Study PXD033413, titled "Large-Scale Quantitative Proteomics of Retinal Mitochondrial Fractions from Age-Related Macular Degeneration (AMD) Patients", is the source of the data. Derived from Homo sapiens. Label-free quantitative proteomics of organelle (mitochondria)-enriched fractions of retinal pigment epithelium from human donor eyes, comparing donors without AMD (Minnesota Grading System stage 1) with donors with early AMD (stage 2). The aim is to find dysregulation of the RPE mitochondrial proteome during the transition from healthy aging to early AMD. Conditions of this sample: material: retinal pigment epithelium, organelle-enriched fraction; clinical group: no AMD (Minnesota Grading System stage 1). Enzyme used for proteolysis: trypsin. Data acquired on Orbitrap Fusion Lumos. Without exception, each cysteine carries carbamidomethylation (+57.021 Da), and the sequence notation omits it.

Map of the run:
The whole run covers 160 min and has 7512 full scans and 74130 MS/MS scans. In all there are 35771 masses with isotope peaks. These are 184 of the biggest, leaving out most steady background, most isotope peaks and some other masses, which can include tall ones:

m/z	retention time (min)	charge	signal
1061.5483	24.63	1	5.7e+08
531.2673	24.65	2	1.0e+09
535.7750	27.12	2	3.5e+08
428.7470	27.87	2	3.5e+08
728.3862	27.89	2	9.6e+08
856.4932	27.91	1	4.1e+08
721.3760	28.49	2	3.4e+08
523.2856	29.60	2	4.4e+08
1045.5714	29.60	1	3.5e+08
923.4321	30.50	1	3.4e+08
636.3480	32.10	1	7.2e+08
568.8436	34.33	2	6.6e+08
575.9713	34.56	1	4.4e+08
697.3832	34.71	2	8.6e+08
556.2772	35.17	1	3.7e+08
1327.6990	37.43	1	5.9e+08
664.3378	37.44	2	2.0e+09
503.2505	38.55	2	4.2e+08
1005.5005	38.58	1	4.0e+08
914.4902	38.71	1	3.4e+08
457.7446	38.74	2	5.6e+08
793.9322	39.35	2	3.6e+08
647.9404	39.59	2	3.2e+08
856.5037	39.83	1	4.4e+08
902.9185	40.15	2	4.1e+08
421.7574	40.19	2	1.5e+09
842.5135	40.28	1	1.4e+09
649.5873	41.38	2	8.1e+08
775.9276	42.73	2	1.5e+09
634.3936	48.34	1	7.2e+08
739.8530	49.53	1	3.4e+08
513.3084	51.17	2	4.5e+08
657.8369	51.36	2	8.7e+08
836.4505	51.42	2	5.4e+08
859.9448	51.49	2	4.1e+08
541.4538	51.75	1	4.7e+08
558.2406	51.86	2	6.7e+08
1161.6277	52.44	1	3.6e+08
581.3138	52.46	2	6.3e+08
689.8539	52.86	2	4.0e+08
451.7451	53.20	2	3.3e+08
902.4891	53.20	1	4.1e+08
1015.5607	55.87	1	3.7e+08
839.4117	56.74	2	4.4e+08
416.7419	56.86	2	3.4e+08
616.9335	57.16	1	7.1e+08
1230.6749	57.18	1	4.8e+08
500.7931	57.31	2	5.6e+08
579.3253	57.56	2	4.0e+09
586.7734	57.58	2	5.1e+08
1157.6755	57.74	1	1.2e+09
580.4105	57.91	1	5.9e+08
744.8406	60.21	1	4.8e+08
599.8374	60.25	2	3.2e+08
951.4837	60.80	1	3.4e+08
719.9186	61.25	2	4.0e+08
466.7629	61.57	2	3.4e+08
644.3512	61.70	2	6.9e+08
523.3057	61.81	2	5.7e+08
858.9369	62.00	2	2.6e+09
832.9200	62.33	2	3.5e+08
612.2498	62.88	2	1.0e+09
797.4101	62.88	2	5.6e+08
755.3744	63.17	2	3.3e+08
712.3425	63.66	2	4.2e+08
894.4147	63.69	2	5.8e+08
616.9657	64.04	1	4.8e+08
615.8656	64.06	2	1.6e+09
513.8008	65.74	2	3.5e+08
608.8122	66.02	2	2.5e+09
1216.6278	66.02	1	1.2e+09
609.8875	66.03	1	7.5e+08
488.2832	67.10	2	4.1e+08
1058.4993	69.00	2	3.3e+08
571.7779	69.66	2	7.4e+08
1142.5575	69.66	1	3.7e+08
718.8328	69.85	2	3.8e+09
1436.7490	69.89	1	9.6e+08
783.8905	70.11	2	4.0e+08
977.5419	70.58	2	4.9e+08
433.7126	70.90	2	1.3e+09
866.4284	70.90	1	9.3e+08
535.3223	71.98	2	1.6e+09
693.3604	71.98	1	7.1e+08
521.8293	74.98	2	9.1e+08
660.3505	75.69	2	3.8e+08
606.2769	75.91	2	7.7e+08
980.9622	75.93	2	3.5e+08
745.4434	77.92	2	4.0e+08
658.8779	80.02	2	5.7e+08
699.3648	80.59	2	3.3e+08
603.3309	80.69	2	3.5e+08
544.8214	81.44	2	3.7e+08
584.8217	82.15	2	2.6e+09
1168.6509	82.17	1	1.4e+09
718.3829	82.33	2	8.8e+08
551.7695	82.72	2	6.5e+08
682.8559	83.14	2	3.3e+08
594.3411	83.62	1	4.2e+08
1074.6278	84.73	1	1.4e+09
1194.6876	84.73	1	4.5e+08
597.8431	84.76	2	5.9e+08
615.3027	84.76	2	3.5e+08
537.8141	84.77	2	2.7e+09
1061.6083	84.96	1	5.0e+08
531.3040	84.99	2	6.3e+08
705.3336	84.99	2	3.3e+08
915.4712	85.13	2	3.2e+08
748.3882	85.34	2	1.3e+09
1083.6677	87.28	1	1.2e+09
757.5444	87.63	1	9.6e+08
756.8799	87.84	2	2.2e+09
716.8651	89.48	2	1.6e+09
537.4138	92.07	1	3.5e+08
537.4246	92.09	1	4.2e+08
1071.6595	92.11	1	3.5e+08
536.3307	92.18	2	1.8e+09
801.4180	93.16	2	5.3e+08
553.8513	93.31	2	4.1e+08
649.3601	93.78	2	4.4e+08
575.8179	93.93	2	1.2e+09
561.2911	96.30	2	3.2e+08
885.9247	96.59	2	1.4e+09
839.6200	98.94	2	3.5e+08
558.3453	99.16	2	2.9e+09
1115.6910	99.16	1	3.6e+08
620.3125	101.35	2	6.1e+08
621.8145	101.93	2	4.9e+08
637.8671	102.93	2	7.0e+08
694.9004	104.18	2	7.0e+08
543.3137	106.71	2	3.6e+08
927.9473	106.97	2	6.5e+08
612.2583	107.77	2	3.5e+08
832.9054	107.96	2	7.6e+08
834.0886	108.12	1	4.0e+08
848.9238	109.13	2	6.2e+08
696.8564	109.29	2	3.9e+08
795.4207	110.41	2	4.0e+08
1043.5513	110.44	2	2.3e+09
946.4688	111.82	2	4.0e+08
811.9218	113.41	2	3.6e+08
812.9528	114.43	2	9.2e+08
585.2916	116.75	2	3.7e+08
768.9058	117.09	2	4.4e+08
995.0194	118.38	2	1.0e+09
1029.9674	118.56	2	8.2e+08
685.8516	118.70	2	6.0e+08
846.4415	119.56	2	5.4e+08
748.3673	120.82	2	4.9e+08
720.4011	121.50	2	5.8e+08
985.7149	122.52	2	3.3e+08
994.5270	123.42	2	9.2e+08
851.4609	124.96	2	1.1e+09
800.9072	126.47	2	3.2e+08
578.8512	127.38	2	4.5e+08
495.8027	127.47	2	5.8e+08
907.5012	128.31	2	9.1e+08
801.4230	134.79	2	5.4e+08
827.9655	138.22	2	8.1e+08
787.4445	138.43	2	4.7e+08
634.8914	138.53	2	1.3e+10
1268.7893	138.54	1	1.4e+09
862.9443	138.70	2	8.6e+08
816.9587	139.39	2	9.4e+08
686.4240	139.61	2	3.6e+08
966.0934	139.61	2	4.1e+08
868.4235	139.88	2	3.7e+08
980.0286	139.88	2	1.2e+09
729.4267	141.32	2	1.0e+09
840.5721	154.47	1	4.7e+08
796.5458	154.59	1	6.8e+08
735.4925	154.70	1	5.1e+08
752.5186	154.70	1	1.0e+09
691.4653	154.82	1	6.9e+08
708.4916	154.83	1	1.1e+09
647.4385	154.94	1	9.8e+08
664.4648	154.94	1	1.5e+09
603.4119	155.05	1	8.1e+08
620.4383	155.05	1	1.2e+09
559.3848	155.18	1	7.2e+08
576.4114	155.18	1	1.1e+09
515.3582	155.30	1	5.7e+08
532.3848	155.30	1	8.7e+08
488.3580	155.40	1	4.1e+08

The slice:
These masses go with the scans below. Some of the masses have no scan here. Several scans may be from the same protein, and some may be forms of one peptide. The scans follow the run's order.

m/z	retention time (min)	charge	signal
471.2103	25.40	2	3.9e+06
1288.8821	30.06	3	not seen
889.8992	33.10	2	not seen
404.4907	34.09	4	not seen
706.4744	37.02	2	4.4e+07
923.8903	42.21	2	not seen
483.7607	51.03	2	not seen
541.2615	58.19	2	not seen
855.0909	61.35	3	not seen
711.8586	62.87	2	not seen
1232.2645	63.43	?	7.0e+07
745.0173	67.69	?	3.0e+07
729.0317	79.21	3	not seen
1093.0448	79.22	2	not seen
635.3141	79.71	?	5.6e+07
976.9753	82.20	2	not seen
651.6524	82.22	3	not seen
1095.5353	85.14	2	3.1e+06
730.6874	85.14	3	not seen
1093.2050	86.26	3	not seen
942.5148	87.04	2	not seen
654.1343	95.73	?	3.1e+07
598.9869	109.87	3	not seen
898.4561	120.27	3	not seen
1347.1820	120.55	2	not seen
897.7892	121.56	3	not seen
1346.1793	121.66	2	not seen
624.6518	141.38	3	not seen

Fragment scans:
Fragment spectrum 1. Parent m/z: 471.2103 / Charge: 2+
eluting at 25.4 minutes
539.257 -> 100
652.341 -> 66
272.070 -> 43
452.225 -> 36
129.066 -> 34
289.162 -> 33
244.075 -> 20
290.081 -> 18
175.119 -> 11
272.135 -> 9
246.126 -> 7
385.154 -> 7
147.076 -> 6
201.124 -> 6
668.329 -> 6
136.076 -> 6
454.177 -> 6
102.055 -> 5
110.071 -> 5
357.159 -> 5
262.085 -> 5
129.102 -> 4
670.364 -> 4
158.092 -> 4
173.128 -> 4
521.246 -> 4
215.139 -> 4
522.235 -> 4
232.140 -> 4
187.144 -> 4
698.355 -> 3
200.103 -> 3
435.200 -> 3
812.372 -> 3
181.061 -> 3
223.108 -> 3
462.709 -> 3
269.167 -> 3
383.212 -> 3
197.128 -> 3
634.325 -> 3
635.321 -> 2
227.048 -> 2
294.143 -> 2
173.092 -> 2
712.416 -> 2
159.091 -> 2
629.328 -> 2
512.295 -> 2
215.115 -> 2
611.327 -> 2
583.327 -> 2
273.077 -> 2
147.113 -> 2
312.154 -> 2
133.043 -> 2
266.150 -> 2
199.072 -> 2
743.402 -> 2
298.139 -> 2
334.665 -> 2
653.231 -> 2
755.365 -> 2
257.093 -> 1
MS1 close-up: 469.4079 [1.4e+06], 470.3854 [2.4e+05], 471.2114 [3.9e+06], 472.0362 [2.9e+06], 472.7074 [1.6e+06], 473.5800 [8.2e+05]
Peak labels:
| m/z | ion |
|---|---|
| 539.257 | y5 |
| 652.341 | y6 |
| 272.070 | b2-18 |
| 452.225 | y4 |
| 289.162 | y3 |
| 290.081 | b2 |
| 175.119 | y1 |
| 272.135 | y3-17 |
| 385.154 | b3-18 |
| 201.124 | int LS |
| 136.076 | imm. Y |
| 102.055 | a1 |
| 262.085 | a2 |
| 158.092 | y1-17 |
| 173.128 | int LS-28 |
| 521.246 | y5-18 |
| 522.235 | y5-17 |
| 232.140 | y2 |
| 435.200 | y4-17 |
| 812.372 | y7 |
| 634.325 | y6-18 |
| 635.321 | y6-17 |
| 215.115 | y2-17 |
| 133.043 | imm. C(cam) |
Matches:
  ECLSYGGR: firm
Protein: Electrogenic sodium bicarbonate cotransporter 4 (SLC4A5, Q9BY07)

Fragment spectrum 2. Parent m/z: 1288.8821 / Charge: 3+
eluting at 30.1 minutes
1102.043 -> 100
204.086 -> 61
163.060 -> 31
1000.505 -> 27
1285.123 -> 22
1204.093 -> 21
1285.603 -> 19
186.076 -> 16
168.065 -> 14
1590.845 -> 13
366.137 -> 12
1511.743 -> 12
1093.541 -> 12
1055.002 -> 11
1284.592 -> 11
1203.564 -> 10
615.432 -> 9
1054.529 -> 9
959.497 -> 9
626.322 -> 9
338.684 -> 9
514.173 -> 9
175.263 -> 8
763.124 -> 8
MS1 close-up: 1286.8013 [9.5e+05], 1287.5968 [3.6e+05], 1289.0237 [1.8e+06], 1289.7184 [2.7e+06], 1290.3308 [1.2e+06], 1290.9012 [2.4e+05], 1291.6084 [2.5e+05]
Peak labels: none made
Matches: no reliable match

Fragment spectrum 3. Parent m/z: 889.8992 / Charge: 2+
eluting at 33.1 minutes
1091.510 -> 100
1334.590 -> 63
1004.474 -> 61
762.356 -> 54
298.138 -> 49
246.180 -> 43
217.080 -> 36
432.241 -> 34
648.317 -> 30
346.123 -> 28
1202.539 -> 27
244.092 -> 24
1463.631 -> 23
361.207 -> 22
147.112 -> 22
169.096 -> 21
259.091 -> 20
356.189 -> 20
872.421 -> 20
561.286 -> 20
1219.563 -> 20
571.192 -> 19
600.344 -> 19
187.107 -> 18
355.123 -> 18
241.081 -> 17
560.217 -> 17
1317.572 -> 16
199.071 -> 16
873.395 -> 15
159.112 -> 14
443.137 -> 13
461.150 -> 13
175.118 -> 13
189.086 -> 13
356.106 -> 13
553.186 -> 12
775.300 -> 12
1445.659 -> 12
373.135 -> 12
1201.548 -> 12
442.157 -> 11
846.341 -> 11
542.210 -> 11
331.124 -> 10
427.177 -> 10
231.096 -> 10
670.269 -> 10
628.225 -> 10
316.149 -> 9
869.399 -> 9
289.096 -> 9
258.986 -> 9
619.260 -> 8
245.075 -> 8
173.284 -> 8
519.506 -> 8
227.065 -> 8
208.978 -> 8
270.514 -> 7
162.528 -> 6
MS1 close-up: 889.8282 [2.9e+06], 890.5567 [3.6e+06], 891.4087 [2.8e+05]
Peak labels:
| m/z | ion |
|---|---|
| 1091.510 | y10 |
| 1334.590 | y12 |
| 1004.474 | y9 |
| 762.356 | y7 |
| 298.138 | b3-18 |
| 246.180 | y2 |
| 217.080 | int SE |
| 432.241 | y4 |
| 648.317 | y6 |
| 346.123 | int SEE |
| 1202.539 | y11-17 |
| 244.092 | int DQ |
| 1463.631 | y13 |
| 361.207 | y3 |
| 147.112 | y1 |
| 169.096 | b2-18 |
| 259.091 | int EE |
| 561.286 | y5 |
| 1219.563 | y11 |
| 187.107 | b2 |
| 355.123 | int EDQ-18 |
| 241.081 | int EE-18 |
| 560.217 | b5 |
| 1317.572 | y12-17 |
| 199.071 | int SE-18 |
| 873.395 | y8-18 |
| 159.112 | a2 |
| 461.150 | int SEED |
| 189.086 | int SE-28 |
| 775.300 | b7 |
| 1445.659 | y13-18 |
| 373.135 | int EDQ |
| 1201.548 | y11-18 |
| 542.210 | b5-18 |
| 331.124 | int DQS |
| 427.177 | b4-18 |
| 231.096 | int EE-28 |
| 670.269 | b6-18 |
| 316.149 | b3 |
| 245.075 | int ED |
| 227.065 | int ED-18 |
Matches:
  VSEEDQSLENSEADVK: firm
Protein: ATP-binding cassette sub-family A member 2 (ABCA2, Q9BZC7)

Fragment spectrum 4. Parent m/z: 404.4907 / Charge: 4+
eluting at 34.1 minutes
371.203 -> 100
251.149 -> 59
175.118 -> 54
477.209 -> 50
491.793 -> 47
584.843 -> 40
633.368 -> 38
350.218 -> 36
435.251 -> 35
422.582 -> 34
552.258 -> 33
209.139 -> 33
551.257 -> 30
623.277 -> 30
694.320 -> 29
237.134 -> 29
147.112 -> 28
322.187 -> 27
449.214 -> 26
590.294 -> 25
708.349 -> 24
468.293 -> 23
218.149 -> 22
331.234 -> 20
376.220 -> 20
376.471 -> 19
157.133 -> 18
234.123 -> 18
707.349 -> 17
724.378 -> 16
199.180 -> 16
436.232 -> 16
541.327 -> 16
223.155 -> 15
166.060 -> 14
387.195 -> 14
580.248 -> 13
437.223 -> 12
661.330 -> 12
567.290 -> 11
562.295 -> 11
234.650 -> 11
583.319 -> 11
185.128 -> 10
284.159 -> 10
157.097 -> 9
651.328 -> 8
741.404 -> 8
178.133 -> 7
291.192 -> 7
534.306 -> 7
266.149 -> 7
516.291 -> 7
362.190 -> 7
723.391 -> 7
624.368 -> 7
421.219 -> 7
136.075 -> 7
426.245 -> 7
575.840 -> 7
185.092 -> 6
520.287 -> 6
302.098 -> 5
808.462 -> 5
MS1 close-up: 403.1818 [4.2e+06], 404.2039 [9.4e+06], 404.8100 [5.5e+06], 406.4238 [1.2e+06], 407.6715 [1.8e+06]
Peak labels:
| m/z | ion |
|---|---|
| 371.203 | y6(2+) |
| 251.149 | b2 |
| 175.118 | y1 |
| 491.793 | y8(2+) |
| 584.843 | y10(2+) |
| 633.368 | b6 |
| 350.218 | b3 |
| 435.251 | y7(2+) |
| 422.582 | y11(3+) |
| 209.139 | int HV-28 |
| 237.134 | int HV |
| 376.220 | y13(4+) |
| 376.471 | y13(4+) 13C |
| 724.378 | y6-17 |
| 541.327 | y9(2+) |
| 223.155 | a2 |
| 387.195 | y3 |
| 567.290 | int PTRPD |
| 284.159 | int VPS |
| 157.097 | int PS-28 |
| 741.404 | y6 |
| 534.306 | b5 |
| 266.149 | int VPS-18 |
| 516.291 | b5-18 |
| 723.391 | y6-18 |
| 624.368 | y11-18(2+) |
| 421.219 | int HVPS |
| 426.245 | y7-18(2+) |
| 575.840 | y10-18(2+) |
| 185.092 | int PS |
Matches:
  LHVPSVIKPTRPDR: firm
Protein: Electrogenic sodium bicarbonate cotransporter 4 (SLC4A5, Q9BY07)

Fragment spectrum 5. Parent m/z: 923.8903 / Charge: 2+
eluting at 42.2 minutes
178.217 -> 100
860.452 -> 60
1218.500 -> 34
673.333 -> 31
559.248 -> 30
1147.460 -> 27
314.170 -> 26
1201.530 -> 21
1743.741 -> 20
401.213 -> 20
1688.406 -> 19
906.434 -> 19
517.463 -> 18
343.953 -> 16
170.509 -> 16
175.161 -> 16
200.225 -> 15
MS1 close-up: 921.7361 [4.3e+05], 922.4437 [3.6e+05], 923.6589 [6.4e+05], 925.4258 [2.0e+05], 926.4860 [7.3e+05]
Peak labels:
| m/z | ion |
|---|---|
| 1218.500 | y12 |
| 559.248 | y5 |
| 1147.460 | y11 |
| 314.170 | b3 |
Matches:
  LEAEGEAMEDAAAPGDDR: tentative
Protein: Isoform 2 of NADH dehydrogenase [ubiquinone] flavoprotein 3, mitochondrial (NDUFV3, P56181-2), if the peptide is right

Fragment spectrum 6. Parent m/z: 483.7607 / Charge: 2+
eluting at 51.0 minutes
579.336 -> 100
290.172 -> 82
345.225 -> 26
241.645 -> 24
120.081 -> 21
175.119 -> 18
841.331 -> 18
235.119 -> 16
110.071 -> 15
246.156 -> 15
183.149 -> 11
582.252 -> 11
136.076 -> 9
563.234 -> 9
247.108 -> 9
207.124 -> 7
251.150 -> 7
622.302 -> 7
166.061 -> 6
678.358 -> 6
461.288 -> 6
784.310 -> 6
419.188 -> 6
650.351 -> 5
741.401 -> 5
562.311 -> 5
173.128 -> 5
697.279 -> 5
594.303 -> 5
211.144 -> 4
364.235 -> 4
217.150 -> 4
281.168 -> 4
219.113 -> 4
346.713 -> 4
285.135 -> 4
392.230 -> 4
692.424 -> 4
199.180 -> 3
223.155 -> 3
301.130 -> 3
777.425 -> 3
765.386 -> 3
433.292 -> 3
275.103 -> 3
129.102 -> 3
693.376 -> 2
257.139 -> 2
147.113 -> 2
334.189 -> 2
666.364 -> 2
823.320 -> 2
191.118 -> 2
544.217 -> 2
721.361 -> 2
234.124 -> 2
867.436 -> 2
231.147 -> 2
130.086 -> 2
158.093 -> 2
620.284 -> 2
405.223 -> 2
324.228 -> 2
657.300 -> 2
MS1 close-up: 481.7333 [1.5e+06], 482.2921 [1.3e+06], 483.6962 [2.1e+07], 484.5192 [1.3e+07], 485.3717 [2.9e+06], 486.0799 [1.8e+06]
Peak labels:
| m/z | ion |
|---|---|
| 579.336 | y5 |
| 290.172 | y5(2+) |
| 345.225 | y3 |
| 241.645 | y4(2+) |
| 175.119 | y1 |
| 235.119 | int PH |
| 110.071 | imm. H |
| 246.156 | y2 |
| 183.149 | int LP-28 |
| 136.076 | imm. Y |
| 247.108 | a2 |
| 207.124 | int PH-28 |
| 622.302 | b5 |
| 562.311 | y5-17 |
| 594.303 | a5 |
| 211.144 | int LP |
| 346.713 | y6(2+) |
| 692.424 | y6 |
| 275.103 | b2 |
| 693.376 | a6 |
| 334.189 | int PHV |
| 721.361 | b6 |
| 158.093 | y1-17 |
| 405.223 | int PHVA |
Matches:
  (-17.03)-QYLPHVAR: firm
Protein: Surfeit locus protein 4 (SURF4, O15260)

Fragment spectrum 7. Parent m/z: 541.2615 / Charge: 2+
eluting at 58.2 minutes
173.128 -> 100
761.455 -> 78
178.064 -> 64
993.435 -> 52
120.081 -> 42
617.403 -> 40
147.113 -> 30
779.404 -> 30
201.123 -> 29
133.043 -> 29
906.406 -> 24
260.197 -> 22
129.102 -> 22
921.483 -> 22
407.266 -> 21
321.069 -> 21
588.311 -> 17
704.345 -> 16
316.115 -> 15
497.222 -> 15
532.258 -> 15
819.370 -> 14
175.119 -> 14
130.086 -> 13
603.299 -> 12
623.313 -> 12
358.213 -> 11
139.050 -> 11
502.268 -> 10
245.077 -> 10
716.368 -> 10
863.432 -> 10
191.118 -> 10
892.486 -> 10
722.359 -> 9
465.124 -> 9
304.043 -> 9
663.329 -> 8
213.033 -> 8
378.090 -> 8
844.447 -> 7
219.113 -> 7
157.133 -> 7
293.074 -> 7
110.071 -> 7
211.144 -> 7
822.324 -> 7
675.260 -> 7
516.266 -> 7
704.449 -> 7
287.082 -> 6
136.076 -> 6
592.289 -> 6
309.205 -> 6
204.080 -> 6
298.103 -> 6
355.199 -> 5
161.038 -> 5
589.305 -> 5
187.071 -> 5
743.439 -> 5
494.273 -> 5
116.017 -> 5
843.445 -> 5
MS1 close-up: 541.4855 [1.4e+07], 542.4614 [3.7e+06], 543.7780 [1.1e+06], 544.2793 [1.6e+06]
Peak labels:
| m/z | ion |
|---|---|
| 761.455 | y7 |
| 120.081 | imm. F |
| 617.403 | y5 |
| 147.113 | y1 |
| 133.043 | a1 |
| 260.197 | y2 |
| 129.102 | y1-18 |
| 921.483 | y8 |
| 407.266 | y3 |
| 321.069 | b2 |
| 532.258 | precursor-18(2+) |
| 130.086 | y1-17 |
| 358.213 | int PLF |
| 465.124 | b4 |
| 378.090 | b3 |
| 293.074 | a2 |
| 822.324 | b7 |
| 675.260 | b6 |
| 309.205 | y5(2+) |
| 355.199 | int GSPL |
| 743.439 | y7-18 |
Matches:
  CCGSPLFLK: firm
Protein: ATP-binding cassette sub-family A member 2 (ABCA2, Q9BZC7)

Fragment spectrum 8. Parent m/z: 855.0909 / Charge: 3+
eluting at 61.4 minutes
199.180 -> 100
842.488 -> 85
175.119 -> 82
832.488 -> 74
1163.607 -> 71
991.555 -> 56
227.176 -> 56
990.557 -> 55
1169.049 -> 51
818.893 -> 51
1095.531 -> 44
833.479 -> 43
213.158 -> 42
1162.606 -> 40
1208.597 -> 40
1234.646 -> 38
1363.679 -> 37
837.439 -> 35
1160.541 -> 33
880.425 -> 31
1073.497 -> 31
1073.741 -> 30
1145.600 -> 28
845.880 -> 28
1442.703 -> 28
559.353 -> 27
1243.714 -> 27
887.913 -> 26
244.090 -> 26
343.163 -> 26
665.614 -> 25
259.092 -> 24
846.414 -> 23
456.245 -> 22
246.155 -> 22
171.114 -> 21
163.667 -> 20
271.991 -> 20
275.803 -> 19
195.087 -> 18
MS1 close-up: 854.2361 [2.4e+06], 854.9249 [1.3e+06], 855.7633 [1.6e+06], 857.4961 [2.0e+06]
Peak labels:
| m/z | ion |
|---|---|
| 199.180 | a2 |
| 175.119 | y1 |
| 227.176 | b2 |
| 1169.049 | y20(2+) |
| 818.893 | y14(2+) |
| 1095.531 | y19(2+) |
| 1208.597 | b11 |
| 1160.541 | y20-17(2+) |
| 880.425 | y7 |
| 1442.703 | b13 |
Matches:
  LLFSSELHGHSFSQLCGHITHR: good
Protein: MTOR-associated protein MEAK7 (MEAK7, Q6P9B6)

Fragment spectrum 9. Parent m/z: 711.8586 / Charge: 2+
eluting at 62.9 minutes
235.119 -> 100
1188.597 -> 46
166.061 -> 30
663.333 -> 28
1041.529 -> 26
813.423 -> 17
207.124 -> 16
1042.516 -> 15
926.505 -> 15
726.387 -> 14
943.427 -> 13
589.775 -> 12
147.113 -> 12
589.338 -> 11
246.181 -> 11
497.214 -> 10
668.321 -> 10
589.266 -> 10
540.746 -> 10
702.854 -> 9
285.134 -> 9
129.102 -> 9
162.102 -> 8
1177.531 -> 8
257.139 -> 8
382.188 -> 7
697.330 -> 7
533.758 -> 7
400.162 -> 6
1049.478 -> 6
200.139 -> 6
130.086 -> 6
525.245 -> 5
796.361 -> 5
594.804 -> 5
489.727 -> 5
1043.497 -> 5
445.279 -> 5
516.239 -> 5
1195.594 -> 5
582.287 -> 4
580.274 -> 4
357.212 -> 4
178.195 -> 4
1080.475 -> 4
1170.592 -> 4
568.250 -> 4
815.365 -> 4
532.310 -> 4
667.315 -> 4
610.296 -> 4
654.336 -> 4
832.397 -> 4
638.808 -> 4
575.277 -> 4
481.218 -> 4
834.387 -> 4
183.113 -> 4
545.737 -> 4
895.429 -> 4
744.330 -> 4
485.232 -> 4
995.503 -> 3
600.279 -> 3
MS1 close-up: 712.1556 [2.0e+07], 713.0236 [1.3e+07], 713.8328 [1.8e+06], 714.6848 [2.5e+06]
Peak labels:
| m/z | ion |
|---|---|
| 589.775 | y11-17(2+) |
| 147.113 | y1 |
| 702.854 | precursor-18(2+) |
| 129.102 | y1-18 |
| 200.139 | a2 |
| 130.086 | y1-17 |
| 1195.594 | y11 |
| 995.503 | y9 |
Matches:
  QVAEAYEVLSDAK: fair
Protein: DnaJ homolog subfamily B member 6 (DNAJB6, O75190) (or a close relative), if the peptide is right

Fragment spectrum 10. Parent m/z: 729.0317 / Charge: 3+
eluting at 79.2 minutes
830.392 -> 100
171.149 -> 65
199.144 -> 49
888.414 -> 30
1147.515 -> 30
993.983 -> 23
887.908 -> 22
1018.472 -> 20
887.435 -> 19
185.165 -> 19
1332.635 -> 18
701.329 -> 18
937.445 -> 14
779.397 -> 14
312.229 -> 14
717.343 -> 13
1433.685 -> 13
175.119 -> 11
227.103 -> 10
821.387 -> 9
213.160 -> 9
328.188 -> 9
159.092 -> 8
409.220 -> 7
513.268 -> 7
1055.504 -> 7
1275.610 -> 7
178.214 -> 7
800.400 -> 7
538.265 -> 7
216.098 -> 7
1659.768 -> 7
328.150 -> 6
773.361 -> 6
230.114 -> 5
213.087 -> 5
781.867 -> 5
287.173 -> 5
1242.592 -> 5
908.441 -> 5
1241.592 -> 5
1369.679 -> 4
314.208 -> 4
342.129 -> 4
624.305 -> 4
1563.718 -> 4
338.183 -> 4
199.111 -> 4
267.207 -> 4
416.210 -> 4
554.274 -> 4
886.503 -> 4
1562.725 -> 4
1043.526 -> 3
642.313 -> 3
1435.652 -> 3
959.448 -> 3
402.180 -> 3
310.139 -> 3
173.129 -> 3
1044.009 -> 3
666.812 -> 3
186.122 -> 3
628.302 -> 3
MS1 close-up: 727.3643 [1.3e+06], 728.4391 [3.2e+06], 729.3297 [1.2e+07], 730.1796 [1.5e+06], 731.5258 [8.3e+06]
Peak labels:
| m/z | ion |
|---|---|
| 830.392 | y14(2+) |
| 171.149 | a2 |
| 199.144 | b2 |
| 888.414 | y15(2+) 13C |
| 1147.515 | y9 |
| 993.983 | y17(2+) |
| 887.908 | y15(2+) |
| 1018.472 | y8 |
| 887.435 | y7 |
| 185.165 | int VI-28 |
| 1332.635 | y11 |
| 701.329 | y5 |
| 937.445 | y16(2+) |
| 312.229 | b3 |
| 717.343 | y12(2+) |
| 1433.685 | y12 |
| 175.119 | y1 |
| 227.103 | int PE |
| 821.387 | y14-18(2+) |
| 213.160 | int VI |
| 328.188 | int IVD |
| 409.220 | y3 |
| 513.268 | int PETGK |
| 1275.610 | y10 |
| 800.400 | y6 |
| 538.265 | y4 |
| 1659.768 | y14 |
| 328.150 | int PET |
| 773.361 | y13-17(2+) |
| 213.087 | int DP |
| 781.867 | y13(2+) |
| 287.173 | int TGK |
| 342.129 | int DPE |
| 1563.718 | y13 13C |
| 338.183 | y2 |
| 199.111 | int PE-28 |
| 1562.725 | y13 |
| 1043.526 | y18(2+) |
| 642.313 | int PETGKE |
| 310.139 | int PET-18 |
| 666.812 | y11(2+) |
Matches:
  VVIVDPETGKEMSVYEAYR: firm
Protein: Plectin (PLEC, Q15149)

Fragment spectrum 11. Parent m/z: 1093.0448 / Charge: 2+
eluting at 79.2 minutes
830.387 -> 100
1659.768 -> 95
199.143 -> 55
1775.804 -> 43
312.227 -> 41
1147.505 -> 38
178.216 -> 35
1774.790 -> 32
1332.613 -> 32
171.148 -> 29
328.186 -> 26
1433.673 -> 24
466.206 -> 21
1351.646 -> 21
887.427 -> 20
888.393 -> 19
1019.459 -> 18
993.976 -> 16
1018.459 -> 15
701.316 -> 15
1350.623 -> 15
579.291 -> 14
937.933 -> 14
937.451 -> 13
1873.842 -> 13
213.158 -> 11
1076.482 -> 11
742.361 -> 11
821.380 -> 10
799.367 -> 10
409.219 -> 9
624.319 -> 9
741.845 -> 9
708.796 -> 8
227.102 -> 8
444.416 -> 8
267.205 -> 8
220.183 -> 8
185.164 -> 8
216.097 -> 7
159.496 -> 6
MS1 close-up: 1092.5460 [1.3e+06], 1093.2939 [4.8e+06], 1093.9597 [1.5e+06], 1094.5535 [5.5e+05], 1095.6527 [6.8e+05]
The same neutral mass as scan 10, in a different charge state and at about the same time. The peaks in common include scan 10's y7, y8, y9, y11, y12, y14, y14(2+) and y17(2+).
Peak labels:
| m/z | ion |
|---|---|
| 830.387 | y14(2+) |
| 1659.768 | y14 |
| 199.143 | b2 |
| 1775.804 | y15 13C |
| 312.227 | b3 |
| 1147.505 | y9 |
| 1774.790 | y15 |
| 1332.613 | y11 |
| 171.148 | a2 |
| 328.186 | int IVD |
| 1433.673 | y12 |
| 887.427 | y7 |
| 1019.459 | y8 13C |
| 993.976 | y17(2+) |
| 1018.459 | y8 |
| 701.316 | y5 |
| 1873.842 | y16 |
| 213.158 | int VI |
| 821.380 | y14-18(2+) |
| 409.219 | y3 |
| 227.102 | int PE |
| 185.164 | int VI-28 |
Matches:
  VVIVDPETGKEMSVYEAYR: firm
Protein: Plectin (PLEC, Q15149)

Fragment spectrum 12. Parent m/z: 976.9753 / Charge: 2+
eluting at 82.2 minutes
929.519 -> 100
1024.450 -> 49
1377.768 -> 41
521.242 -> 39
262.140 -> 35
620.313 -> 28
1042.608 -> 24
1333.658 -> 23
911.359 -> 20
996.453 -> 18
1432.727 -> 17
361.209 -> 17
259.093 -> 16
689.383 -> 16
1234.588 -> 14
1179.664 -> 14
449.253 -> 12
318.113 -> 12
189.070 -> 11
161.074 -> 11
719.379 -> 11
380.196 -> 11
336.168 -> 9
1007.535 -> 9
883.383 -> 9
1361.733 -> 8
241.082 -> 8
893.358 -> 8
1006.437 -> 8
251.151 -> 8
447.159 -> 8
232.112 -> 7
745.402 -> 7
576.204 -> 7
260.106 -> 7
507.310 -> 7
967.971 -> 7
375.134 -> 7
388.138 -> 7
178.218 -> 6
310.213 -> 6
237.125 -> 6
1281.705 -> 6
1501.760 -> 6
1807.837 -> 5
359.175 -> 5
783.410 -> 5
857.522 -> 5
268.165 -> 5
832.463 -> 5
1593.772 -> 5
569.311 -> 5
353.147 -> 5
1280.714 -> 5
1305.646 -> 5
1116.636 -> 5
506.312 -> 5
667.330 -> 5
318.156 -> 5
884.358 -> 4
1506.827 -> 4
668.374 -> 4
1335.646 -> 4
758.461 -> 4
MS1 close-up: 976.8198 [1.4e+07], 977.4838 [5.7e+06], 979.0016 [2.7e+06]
Peak labels:
| m/z | ion |
|---|---|
| 929.519 | y8 |
| 1024.450 | b9 |
| 1377.768 | y12 |
| 521.242 | y4 |
| 262.140 | y2 |
| 620.313 | y5 |
| 1042.608 | y9 |
| 1333.658 | b12 |
| 911.359 | b8 |
| 996.453 | a9 |
| 1432.727 | b13 |
| 361.209 | y3 |
| 259.093 | int EE |
| 689.383 | y12(2+) |
| 1234.588 | b11 |
| 1179.664 | y10 |
| 449.253 | int PTHL |
| 318.113 | b3 |
| 189.070 | b2 |
| 161.074 | a2 |
| 719.379 | y6 |
| 336.168 | int PTH |
| 241.082 | int EE-18 |
| 893.358 | b8-18 |
| 1006.437 | b9-18 |
| 251.151 | int HL |
| 447.159 | b4 |
| 232.112 | int VC-28 |
| 745.402 | y13-17(2+) |
| 576.204 | b5 |
| 260.106 | int VC |
| 967.971 | precursor-18(2+) |
| 375.134 | int CVD |
| 388.138 | int EEE |
| 310.213 | int PLV |
| 359.175 | int VVC |
| 832.463 | y7 |
| 1280.714 | y11 |
| 667.330 | b12(2+) |
| 318.156 | int PTH-18 |
| 1506.827 | y13 |
Matches:
  GMEEEPTHLPLVVCVDK: firm
Protein: ATP-binding cassette sub-family A member 2 (ABCA2, Q9BZC7)

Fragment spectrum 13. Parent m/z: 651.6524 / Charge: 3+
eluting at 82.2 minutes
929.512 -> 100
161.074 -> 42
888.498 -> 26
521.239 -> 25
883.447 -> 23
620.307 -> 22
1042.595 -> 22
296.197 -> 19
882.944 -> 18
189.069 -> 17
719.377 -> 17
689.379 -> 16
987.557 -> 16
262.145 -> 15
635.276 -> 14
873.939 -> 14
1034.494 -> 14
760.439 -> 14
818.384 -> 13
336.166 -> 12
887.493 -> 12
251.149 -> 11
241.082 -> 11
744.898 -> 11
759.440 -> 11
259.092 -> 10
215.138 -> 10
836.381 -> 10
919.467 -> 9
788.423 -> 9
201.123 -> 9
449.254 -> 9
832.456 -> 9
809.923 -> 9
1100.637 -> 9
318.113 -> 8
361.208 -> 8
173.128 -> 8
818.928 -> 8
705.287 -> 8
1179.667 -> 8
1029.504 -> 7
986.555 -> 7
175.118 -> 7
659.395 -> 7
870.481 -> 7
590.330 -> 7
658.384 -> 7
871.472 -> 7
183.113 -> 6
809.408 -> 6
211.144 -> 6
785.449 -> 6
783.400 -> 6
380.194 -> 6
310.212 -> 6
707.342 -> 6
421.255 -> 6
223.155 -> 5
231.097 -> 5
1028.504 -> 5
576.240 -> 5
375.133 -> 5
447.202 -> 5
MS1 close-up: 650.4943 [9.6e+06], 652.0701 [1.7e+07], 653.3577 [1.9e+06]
Same neutral mass as scan 12, at another charge and at about the same time. Shared peaks include that scan's y4, y5, y6, y7, y8, y9, y10 and y12(2+).
Peak labels:
| m/z | ion |
|---|---|
| 929.512 | y8 |
| 161.074 | a2 |
| 521.239 | y4 |
| 883.447 | y15(2+) 13C |
| 620.307 | y5 |
| 1042.595 | y9 |
| 882.944 | y15(2+) |
| 189.069 | b2 |
| 719.377 | y6 |
| 689.379 | y12(2+) |
| 873.939 | y15-18(2+) |
| 336.166 | int PTH |
| 251.149 | int HL |
| 241.082 | int EE-18 |
| 744.898 | y13-18(2+) |
| 259.092 | int EE |
| 449.254 | int PTHL |
| 832.456 | y7 |
| 318.113 | b3 |
| 361.208 | y3 |
| 1179.667 | y10 |
| 590.330 | y10(2+) |
| 809.408 | y14-18(2+) |
| 211.144 | int LP |
| 310.212 | int PLV |
| 223.155 | int HL-28 |
| 231.097 | int EE-28 |
| 375.133 | int CVD |
Matches:
  GMEEEPTHLPLVVCVDK: firm
Protein: ATP-binding cassette sub-family A member 2 (ABCA2, Q9BZC7)

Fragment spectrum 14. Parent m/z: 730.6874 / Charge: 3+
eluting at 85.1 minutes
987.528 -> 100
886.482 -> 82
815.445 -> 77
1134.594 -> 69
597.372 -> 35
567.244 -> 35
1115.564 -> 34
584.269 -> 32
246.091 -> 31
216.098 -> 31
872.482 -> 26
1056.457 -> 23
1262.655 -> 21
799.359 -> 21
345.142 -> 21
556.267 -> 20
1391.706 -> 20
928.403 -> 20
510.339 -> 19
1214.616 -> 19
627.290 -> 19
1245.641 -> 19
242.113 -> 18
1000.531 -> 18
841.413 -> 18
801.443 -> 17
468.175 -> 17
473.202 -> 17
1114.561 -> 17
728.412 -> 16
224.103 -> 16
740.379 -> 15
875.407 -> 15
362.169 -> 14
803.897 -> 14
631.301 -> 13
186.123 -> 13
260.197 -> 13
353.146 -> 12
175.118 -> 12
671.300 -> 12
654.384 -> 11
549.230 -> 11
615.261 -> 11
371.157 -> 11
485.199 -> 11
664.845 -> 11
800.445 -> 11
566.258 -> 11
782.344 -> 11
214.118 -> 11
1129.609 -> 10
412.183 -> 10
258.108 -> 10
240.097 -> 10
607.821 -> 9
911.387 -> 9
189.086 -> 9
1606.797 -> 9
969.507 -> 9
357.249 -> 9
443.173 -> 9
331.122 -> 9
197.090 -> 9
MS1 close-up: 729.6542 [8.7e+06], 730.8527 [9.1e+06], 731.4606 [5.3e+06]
Peak labels:
| m/z | ion |
|---|---|
| 987.528 | y9 |
| 886.482 | y8 |
| 815.445 | y7 |
| 1134.594 | y10 |
| 597.372 | y5 |
| 567.244 | b6-17 |
| 584.269 | b6 |
| 216.098 | int SQ |
| 1056.457 | b10 |
| 1262.655 | y11 |
| 799.359 | b8 |
| 345.142 | int SQE |
| 1391.706 | y12 |
| 928.403 | b9 |
| 510.339 | y4 |
| 1245.641 | y11-17 |
| 242.113 | b3 |
| 468.175 | b5-17 |
| 473.202 | int SQEQ |
| 728.412 | y6 |
| 224.103 | b3-18 |
| 803.897 | y14(2+) |
| 260.197 | y2 |
| 353.146 | b4-18 |
| 671.300 | b7 |
| 371.157 | b4 |
| 485.199 | b5 |
| 566.258 | b6-18 |
| 214.118 | a3 |
| 258.108 | int QE |
| 240.097 | int QE-18 |
| 1606.797 | y14 |
| 443.173 | int SMSH |
| 331.122 | int SEN |
Matches:
  GPSENVSQEQFTASMSHLLK: firm
Protein: MTOR-associated protein MEAK7 (MEAK7, Q6P9B6)

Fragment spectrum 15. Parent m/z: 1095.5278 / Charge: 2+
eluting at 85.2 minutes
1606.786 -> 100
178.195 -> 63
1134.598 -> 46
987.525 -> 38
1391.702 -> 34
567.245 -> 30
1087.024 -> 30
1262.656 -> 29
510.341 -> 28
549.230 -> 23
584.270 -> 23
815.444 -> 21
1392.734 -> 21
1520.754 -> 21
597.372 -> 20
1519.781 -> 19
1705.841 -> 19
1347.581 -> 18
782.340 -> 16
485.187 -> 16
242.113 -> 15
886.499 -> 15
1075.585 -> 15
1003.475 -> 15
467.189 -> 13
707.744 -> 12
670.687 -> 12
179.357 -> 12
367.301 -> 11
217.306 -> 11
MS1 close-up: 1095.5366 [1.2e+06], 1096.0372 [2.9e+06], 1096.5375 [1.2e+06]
The same neutral mass as scan 14, in a different charge state and at about the same time. Recurring here: scan 14's y4, y5, y7, y9, y10, y11, y12 and y14.
Peak labels:
| m/z | ion |
|---|---|
| 1606.786 | y14 |
| 1134.598 | y10 |
| 987.525 | y9 |
| 1391.702 | y12 |
| 567.245 | b6-17 |
| 1087.024 | precursor-17(2+) |
| 1262.656 | y11 |
| 510.341 | y4 |
| 584.270 | b6 |
| 815.444 | y7 |
| 597.372 | y5 |
| 1705.841 | y15 |
| 782.340 | b8-17 |
| 242.113 | b3 |
| 467.189 | b5-18 |
Matches:
  GPSENVSQEQFTASMSHLLK: firm
Protein: MTOR-associated protein MEAK7 (MEAK7, Q6P9B6)

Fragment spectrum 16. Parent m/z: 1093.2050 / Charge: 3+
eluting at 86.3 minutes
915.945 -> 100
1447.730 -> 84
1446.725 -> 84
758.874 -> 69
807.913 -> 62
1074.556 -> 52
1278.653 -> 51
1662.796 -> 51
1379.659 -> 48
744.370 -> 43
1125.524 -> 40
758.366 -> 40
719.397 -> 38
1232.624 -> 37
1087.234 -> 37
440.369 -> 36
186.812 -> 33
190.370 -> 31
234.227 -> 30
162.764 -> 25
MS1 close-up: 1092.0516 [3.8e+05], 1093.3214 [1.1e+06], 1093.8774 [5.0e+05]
Peak labels:
| m/z | ion |
|---|---|
| 915.945 | b16(2+) |
| 1447.730 | y15 13C |
| 1446.725 | y15 |
| 758.874 | b13(2+) 13C |
| 807.913 | b14(2+) |
| 1278.653 | y13 |
| 1662.796 | y17 |
| 758.366 | b13(2+) |
Matches:
  RLNCAEISSISFHVTDPAPCSTSGVTAGLTK via the M+1 peak: tentative
Protein: Rab-3A-interacting protein (RAB3IP, Q96QF0), if the peptide is right

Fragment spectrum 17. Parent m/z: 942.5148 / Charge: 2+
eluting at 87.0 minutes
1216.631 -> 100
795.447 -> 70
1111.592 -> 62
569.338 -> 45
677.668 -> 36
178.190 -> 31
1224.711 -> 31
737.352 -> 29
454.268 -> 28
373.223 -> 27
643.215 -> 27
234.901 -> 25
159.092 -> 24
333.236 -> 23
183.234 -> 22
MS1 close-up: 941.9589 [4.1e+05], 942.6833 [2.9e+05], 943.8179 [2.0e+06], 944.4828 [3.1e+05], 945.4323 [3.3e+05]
Peak labels:
| m/z | ion |
|---|---|
| 1216.631 | b12 |
| 1111.592 | y11 |
| 569.338 | y5 |
| 1224.711 | y12 |
| 373.223 | y3 |
Matches:
  LIQSAM(+15.99)LGGVTEVPVPTR: good
Protein: Electrogenic sodium bicarbonate cotransporter 4 (SLC4A5, Q9BY07)

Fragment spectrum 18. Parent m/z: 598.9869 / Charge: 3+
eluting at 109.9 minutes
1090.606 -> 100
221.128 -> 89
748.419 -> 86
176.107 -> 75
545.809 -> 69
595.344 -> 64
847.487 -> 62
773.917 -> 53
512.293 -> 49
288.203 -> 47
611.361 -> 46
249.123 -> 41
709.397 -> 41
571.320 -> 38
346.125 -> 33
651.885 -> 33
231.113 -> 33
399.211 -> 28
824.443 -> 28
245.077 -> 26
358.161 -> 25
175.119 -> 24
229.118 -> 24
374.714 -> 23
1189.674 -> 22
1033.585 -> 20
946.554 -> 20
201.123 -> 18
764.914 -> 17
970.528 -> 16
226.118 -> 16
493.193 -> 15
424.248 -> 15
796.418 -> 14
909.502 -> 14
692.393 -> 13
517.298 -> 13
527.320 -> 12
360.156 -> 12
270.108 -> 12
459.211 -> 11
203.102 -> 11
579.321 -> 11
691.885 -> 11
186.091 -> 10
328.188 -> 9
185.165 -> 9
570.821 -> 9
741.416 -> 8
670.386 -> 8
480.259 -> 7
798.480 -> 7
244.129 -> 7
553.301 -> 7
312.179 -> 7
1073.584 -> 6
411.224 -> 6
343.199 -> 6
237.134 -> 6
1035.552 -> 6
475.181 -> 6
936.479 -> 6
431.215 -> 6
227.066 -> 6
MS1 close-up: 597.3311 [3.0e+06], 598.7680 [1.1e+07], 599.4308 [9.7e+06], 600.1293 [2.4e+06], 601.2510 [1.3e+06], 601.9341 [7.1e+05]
Peak labels:
| m/z | ion |
|---|---|
| 1090.606 | y10 |
| 221.128 | a2 |
| 748.419 | y6 |
| 545.809 | y10(2+) |
| 595.344 | y11(2+) |
| 847.487 | y7 |
| 773.917 | y14(2+) |
| 512.293 | y4 |
| 611.361 | y5 |
| 249.123 | b2 |
| 709.397 | y13(2+) |
| 346.125 | int TED |
| 651.885 | y12(2+) |
| 231.113 | b2-18 |
| 399.211 | y3 |
| 824.443 | y15(2+) |
| 245.077 | int ED |
| 358.161 | int EDL |
| 175.119 | y1 |
| 229.118 | int DL |
| 374.714 | y6(2+) |
| 1189.674 | y11 |
| 1033.585 | y9 |
| 946.554 | y8 |
| 201.123 | int LS |
| 764.914 | y14-18(2+) |
| 226.118 | int VGS-18 |
| 493.193 | b4 |
| 424.248 | y7(2+) |
| 517.298 | y9(2+) |
| 360.156 | b3-18 |
| 459.211 | int TEDL |
| 328.188 | int DLV |
| 244.129 | int VGS |
| 312.179 | y2 |
| 1073.584 | y10-17 |
| 343.199 | int VGSV |
| 237.134 | int VH |
| 475.181 | b4-18 |
| 227.066 | int ED-18 |
Matches:
  FTEDLVGSVVHVLSHR: firm
Protein: MTOR-associated protein MEAK7 (MEAK7, Q6P9B6)
Likely also present: AKDIVPGDIVEIAVGDKVPADIR/4 at m/z 598.34, with y2 288.203, b5 527.320, y5 571.320, y6 670.386, b8 796.418, y7 798.480, b9 909.502, y9 970.528

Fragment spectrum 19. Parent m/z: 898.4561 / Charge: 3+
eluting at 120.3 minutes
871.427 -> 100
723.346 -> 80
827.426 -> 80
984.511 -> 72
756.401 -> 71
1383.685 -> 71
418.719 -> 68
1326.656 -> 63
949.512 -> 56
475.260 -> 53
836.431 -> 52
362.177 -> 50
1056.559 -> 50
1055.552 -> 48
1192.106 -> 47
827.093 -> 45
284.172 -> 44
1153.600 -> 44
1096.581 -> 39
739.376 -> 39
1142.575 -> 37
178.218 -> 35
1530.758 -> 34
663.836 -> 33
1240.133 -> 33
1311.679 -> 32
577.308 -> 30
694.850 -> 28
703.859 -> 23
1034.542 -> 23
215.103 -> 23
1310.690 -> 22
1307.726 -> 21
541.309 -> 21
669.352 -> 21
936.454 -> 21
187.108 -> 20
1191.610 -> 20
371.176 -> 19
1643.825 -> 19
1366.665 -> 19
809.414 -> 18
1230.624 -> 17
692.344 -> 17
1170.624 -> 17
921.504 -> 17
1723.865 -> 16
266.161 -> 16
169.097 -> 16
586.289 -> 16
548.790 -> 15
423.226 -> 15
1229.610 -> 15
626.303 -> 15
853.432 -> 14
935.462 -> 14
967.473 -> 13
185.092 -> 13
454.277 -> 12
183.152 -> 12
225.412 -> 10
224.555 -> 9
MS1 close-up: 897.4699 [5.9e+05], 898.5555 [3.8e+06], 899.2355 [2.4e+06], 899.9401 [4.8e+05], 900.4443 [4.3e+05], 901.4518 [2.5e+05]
Peak labels:
| m/z | ion |
|---|---|
| 871.427 | y8 |
| 723.346 | int PPEVYH |
| 827.426 | y23(3+) 13C |
| 984.511 | y9 |
| 756.401 | y7 |
| 1383.685 | y14 |
| 1326.656 | y13 |
| 1056.559 | y10 13C |
| 1055.552 | y10 |
| 1192.106 | y22(2+) 13C |
| 827.093 | y23(3+) |
| 284.172 | y2 |
| 739.376 | y7-17 |
| 1142.575 | y11 |
| 1530.758 | y15 |
| 663.836 | y13(2+) |
| 1240.133 | y23(2+) |
| 215.103 | b2 |
| 1310.690 | b11 |
| 541.309 | y5 |
| 187.108 | a2 |
| 1191.610 | y22(2+) |
| 1643.825 | y16 |
| 1366.665 | y14-17 |
| 1230.624 | y12 13C |
| 692.344 | y14(2+) |
| 266.161 | y2-18 |
| 586.289 | int PPEVY |
| 423.226 | int PPEV |
| 1229.610 | y12 |
| 185.092 | int PS |
| 454.277 | y4 |
Matches:
  VDPPEVYHLLFGPSSALDSQSGLHK: firm
Protein: ATP-binding cassette sub-family A member 2 (ABCA2, Q9BZC7)

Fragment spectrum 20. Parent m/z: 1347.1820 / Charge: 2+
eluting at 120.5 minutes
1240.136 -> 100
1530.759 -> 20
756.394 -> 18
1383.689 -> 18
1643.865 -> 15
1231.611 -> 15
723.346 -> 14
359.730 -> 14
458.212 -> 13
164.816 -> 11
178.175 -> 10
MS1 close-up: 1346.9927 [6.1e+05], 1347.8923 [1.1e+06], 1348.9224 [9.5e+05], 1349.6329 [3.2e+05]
The same neutral mass as scan 19, in a different charge state and at about the same time. The peaks in common include scan 19's y7, y14, y15 and y23(2+).
Peak labels:
| m/z | ion |
|---|---|
| 1240.136 | y23(2+) |
| 1530.759 | y15 |
| 756.394 | y7 |
| 1383.689 | y14 |
| 723.346 | int PPEVYH |
Matches:
  VDPPEVYHLLFGPSSALDSQSGLHK: tentative
Protein: ATP-binding cassette sub-family A member 2 (ABCA2, Q9BZC7), if the peptide is right

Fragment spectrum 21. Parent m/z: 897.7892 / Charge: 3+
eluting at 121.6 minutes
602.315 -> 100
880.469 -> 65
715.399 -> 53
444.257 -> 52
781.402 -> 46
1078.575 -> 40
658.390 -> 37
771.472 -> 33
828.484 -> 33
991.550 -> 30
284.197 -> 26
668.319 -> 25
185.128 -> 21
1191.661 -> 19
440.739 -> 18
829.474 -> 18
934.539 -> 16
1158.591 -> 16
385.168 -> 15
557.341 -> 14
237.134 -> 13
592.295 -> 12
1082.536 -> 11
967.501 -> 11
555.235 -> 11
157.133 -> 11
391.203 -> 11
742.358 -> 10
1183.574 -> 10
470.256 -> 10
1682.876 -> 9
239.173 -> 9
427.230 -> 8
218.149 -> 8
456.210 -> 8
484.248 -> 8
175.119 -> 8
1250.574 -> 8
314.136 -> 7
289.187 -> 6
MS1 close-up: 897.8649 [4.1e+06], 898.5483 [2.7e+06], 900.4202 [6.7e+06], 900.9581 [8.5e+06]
Peak labels:
| m/z | ion |
|---|---|
| 602.315 | y6 |
| 880.469 | b8 |
| 715.399 | y7 |
| 781.402 | b7 |
| 1078.575 | y10 |
| 828.484 | y8 |
| 991.550 | y9 |
| 668.319 | b6 |
| 1191.661 | y11 |
| 440.739 | b8(2+) |
| 237.134 | b2 |
| 592.295 | b11(2+) |
| 1082.536 | b10 |
| 967.501 | b9 |
| 555.235 | b5 |
| 391.203 | b7(2+) |
| 1183.574 | b11 |
| 218.149 | y2 |
| 456.210 | int PSEAA |
| 484.248 | b9(2+) |
| 314.136 | int PSE |
| 289.187 | y3 |
Matches:
  HVASCLLVSDTSTELSYILPSEAAK: firm
Protein: ATP-binding cassette sub-family A member 2 (ABCA2, Q9BZC7)

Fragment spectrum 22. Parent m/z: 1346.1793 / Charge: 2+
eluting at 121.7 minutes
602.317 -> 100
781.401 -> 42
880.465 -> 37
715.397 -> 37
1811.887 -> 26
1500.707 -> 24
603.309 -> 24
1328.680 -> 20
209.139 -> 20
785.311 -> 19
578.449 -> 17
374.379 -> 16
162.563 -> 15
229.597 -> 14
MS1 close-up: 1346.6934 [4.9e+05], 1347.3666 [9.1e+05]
The same neutral mass as scan 21, at another charge and at about the same time. Shared peaks include scan 21's b7, b8, y6 and y7.
Peak labels:
| m/z | ion |
|---|---|
| 602.317 | y6 |
| 781.401 | b7 |
| 880.465 | b8 |
| 715.397 | y7 |
| 1811.887 | y17 |
| 1500.707 | b14 |
| 209.139 | a2 |
Matches:
  HVASCLLVSDTSTELSYILPSEAAK: tentative
Protein: ATP-binding cassette sub-family A member 2 (ABCA2, Q9BZC7), if the peptide is right

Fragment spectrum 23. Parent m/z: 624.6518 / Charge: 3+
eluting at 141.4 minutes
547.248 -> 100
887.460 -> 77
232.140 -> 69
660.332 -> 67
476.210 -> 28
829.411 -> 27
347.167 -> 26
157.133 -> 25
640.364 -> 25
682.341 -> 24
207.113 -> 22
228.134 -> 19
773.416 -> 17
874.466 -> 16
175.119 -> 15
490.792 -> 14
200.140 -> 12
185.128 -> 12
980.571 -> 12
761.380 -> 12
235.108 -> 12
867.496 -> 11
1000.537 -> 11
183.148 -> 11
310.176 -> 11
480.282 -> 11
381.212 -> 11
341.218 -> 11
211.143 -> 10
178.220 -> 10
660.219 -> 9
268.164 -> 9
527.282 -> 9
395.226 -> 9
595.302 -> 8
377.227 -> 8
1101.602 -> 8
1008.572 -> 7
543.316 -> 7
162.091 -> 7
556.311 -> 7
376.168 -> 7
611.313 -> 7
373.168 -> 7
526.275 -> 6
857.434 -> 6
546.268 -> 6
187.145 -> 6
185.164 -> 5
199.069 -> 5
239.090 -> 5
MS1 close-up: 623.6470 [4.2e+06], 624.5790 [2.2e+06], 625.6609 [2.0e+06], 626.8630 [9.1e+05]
Peak labels:
| m/z | ion |
|---|---|
| 829.411 | y7 |
| 157.133 | a2 |
| 682.341 | y6 |
| 185.128 | b2 |
| 310.176 | y2 |
| 480.282 | y4 |
| 381.212 | y3 |
| 595.302 | y5 |
Matches:
  AIATLMVDDLFSDVAYK: good
Protein: Electrogenic sodium bicarbonate cotransporter 4 (SLC4A5, Q9BY07)

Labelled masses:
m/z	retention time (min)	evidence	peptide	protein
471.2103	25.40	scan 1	ECLSYGGR	SLC4A5
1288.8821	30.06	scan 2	not assigned	-
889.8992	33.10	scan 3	VSEEDQSLENSEADVK	ABCA2
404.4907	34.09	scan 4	LHVPSVIKPTRPDR	SLC4A5
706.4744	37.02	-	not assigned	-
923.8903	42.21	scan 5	LEAEGEAMEDAAAPGDDR (uncertain)	NDUFV3, if the peptide is right
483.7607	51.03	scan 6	(-17.03)-QYLPHVAR	SURF4
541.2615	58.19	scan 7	CCGSPLFLK	ABCA2
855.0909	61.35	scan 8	LLFSSELHGHSFSQLCGHITHR	MEAK7
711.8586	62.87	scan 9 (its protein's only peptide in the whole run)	QVAEAYEVLSDAK (uncertain)	DNAJB6 (or a close relative), if the peptide is right (rests on one peptide)
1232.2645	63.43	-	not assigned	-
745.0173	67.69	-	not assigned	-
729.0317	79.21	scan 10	VVIVDPETGKEMSVYEAYR	PLEC
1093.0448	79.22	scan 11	VVIVDPETGKEMSVYEAYR	PLEC
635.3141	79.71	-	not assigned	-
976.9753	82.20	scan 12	GMEEEPTHLPLVVCVDK	ABCA2
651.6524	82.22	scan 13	GMEEEPTHLPLVVCVDK	ABCA2
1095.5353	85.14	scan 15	GPSENVSQEQFTASMSHLLK	MEAK7
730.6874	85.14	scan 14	GPSENVSQEQFTASMSHLLK	MEAK7
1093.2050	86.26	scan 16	RLNCAEISSISFHVTDPAPCSTSGVTAGLTK via the M+1 peak (uncertain)	RAB3IP, if the peptide is right
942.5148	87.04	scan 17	LIQSAM(+15.99)LGGVTEVPVPTR	SLC4A5
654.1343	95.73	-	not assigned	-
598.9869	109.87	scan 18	FTEDLVGSVVHVLSHR	MEAK7
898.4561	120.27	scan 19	VDPPEVYHLLFGPSSALDSQSGLHK	ABCA2
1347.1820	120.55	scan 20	VDPPEVYHLLFGPSSALDSQSGLHK (uncertain)	ABCA2, if the peptide is right
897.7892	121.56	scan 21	HVASCLLVSDTSTELSYILPSEAAK	ABCA2
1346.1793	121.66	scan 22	HVASCLLVSDTSTELSYILPSEAAK (uncertain)	ABCA2, if the peptide is right
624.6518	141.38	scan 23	AIATLMVDDLFSDVAYK	SLC4A5

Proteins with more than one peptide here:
- Scans 1, 4, 17 and 23: 4 peptides of Electrogenic sodium bicarbonate cotransporter 4 (SLC4A5, Q9BY07). These scans cover residues 325-342, 363-379, 724-731 and 804-817 of its 1137 residues.
- Scans 3, 7, 12, 13, 19 and 21: 5 peptides of ATP-binding cassette sub-family A member 2 (ABCA2, Q9BZC7). These scans cover residues 184-208, 978-994, 1201-1209, 1260-1284 and 1321-1336 of its 2435 residues. Scans 20 and 22 may belong here too.
- Scans 8, 14, 15 and 18: 3 peptides of MTOR-associated protein MEAK7 (MEAK7, Q6P9B6). These scans cover residues 81-100, 129-144 and 268-289 of its 456 residues.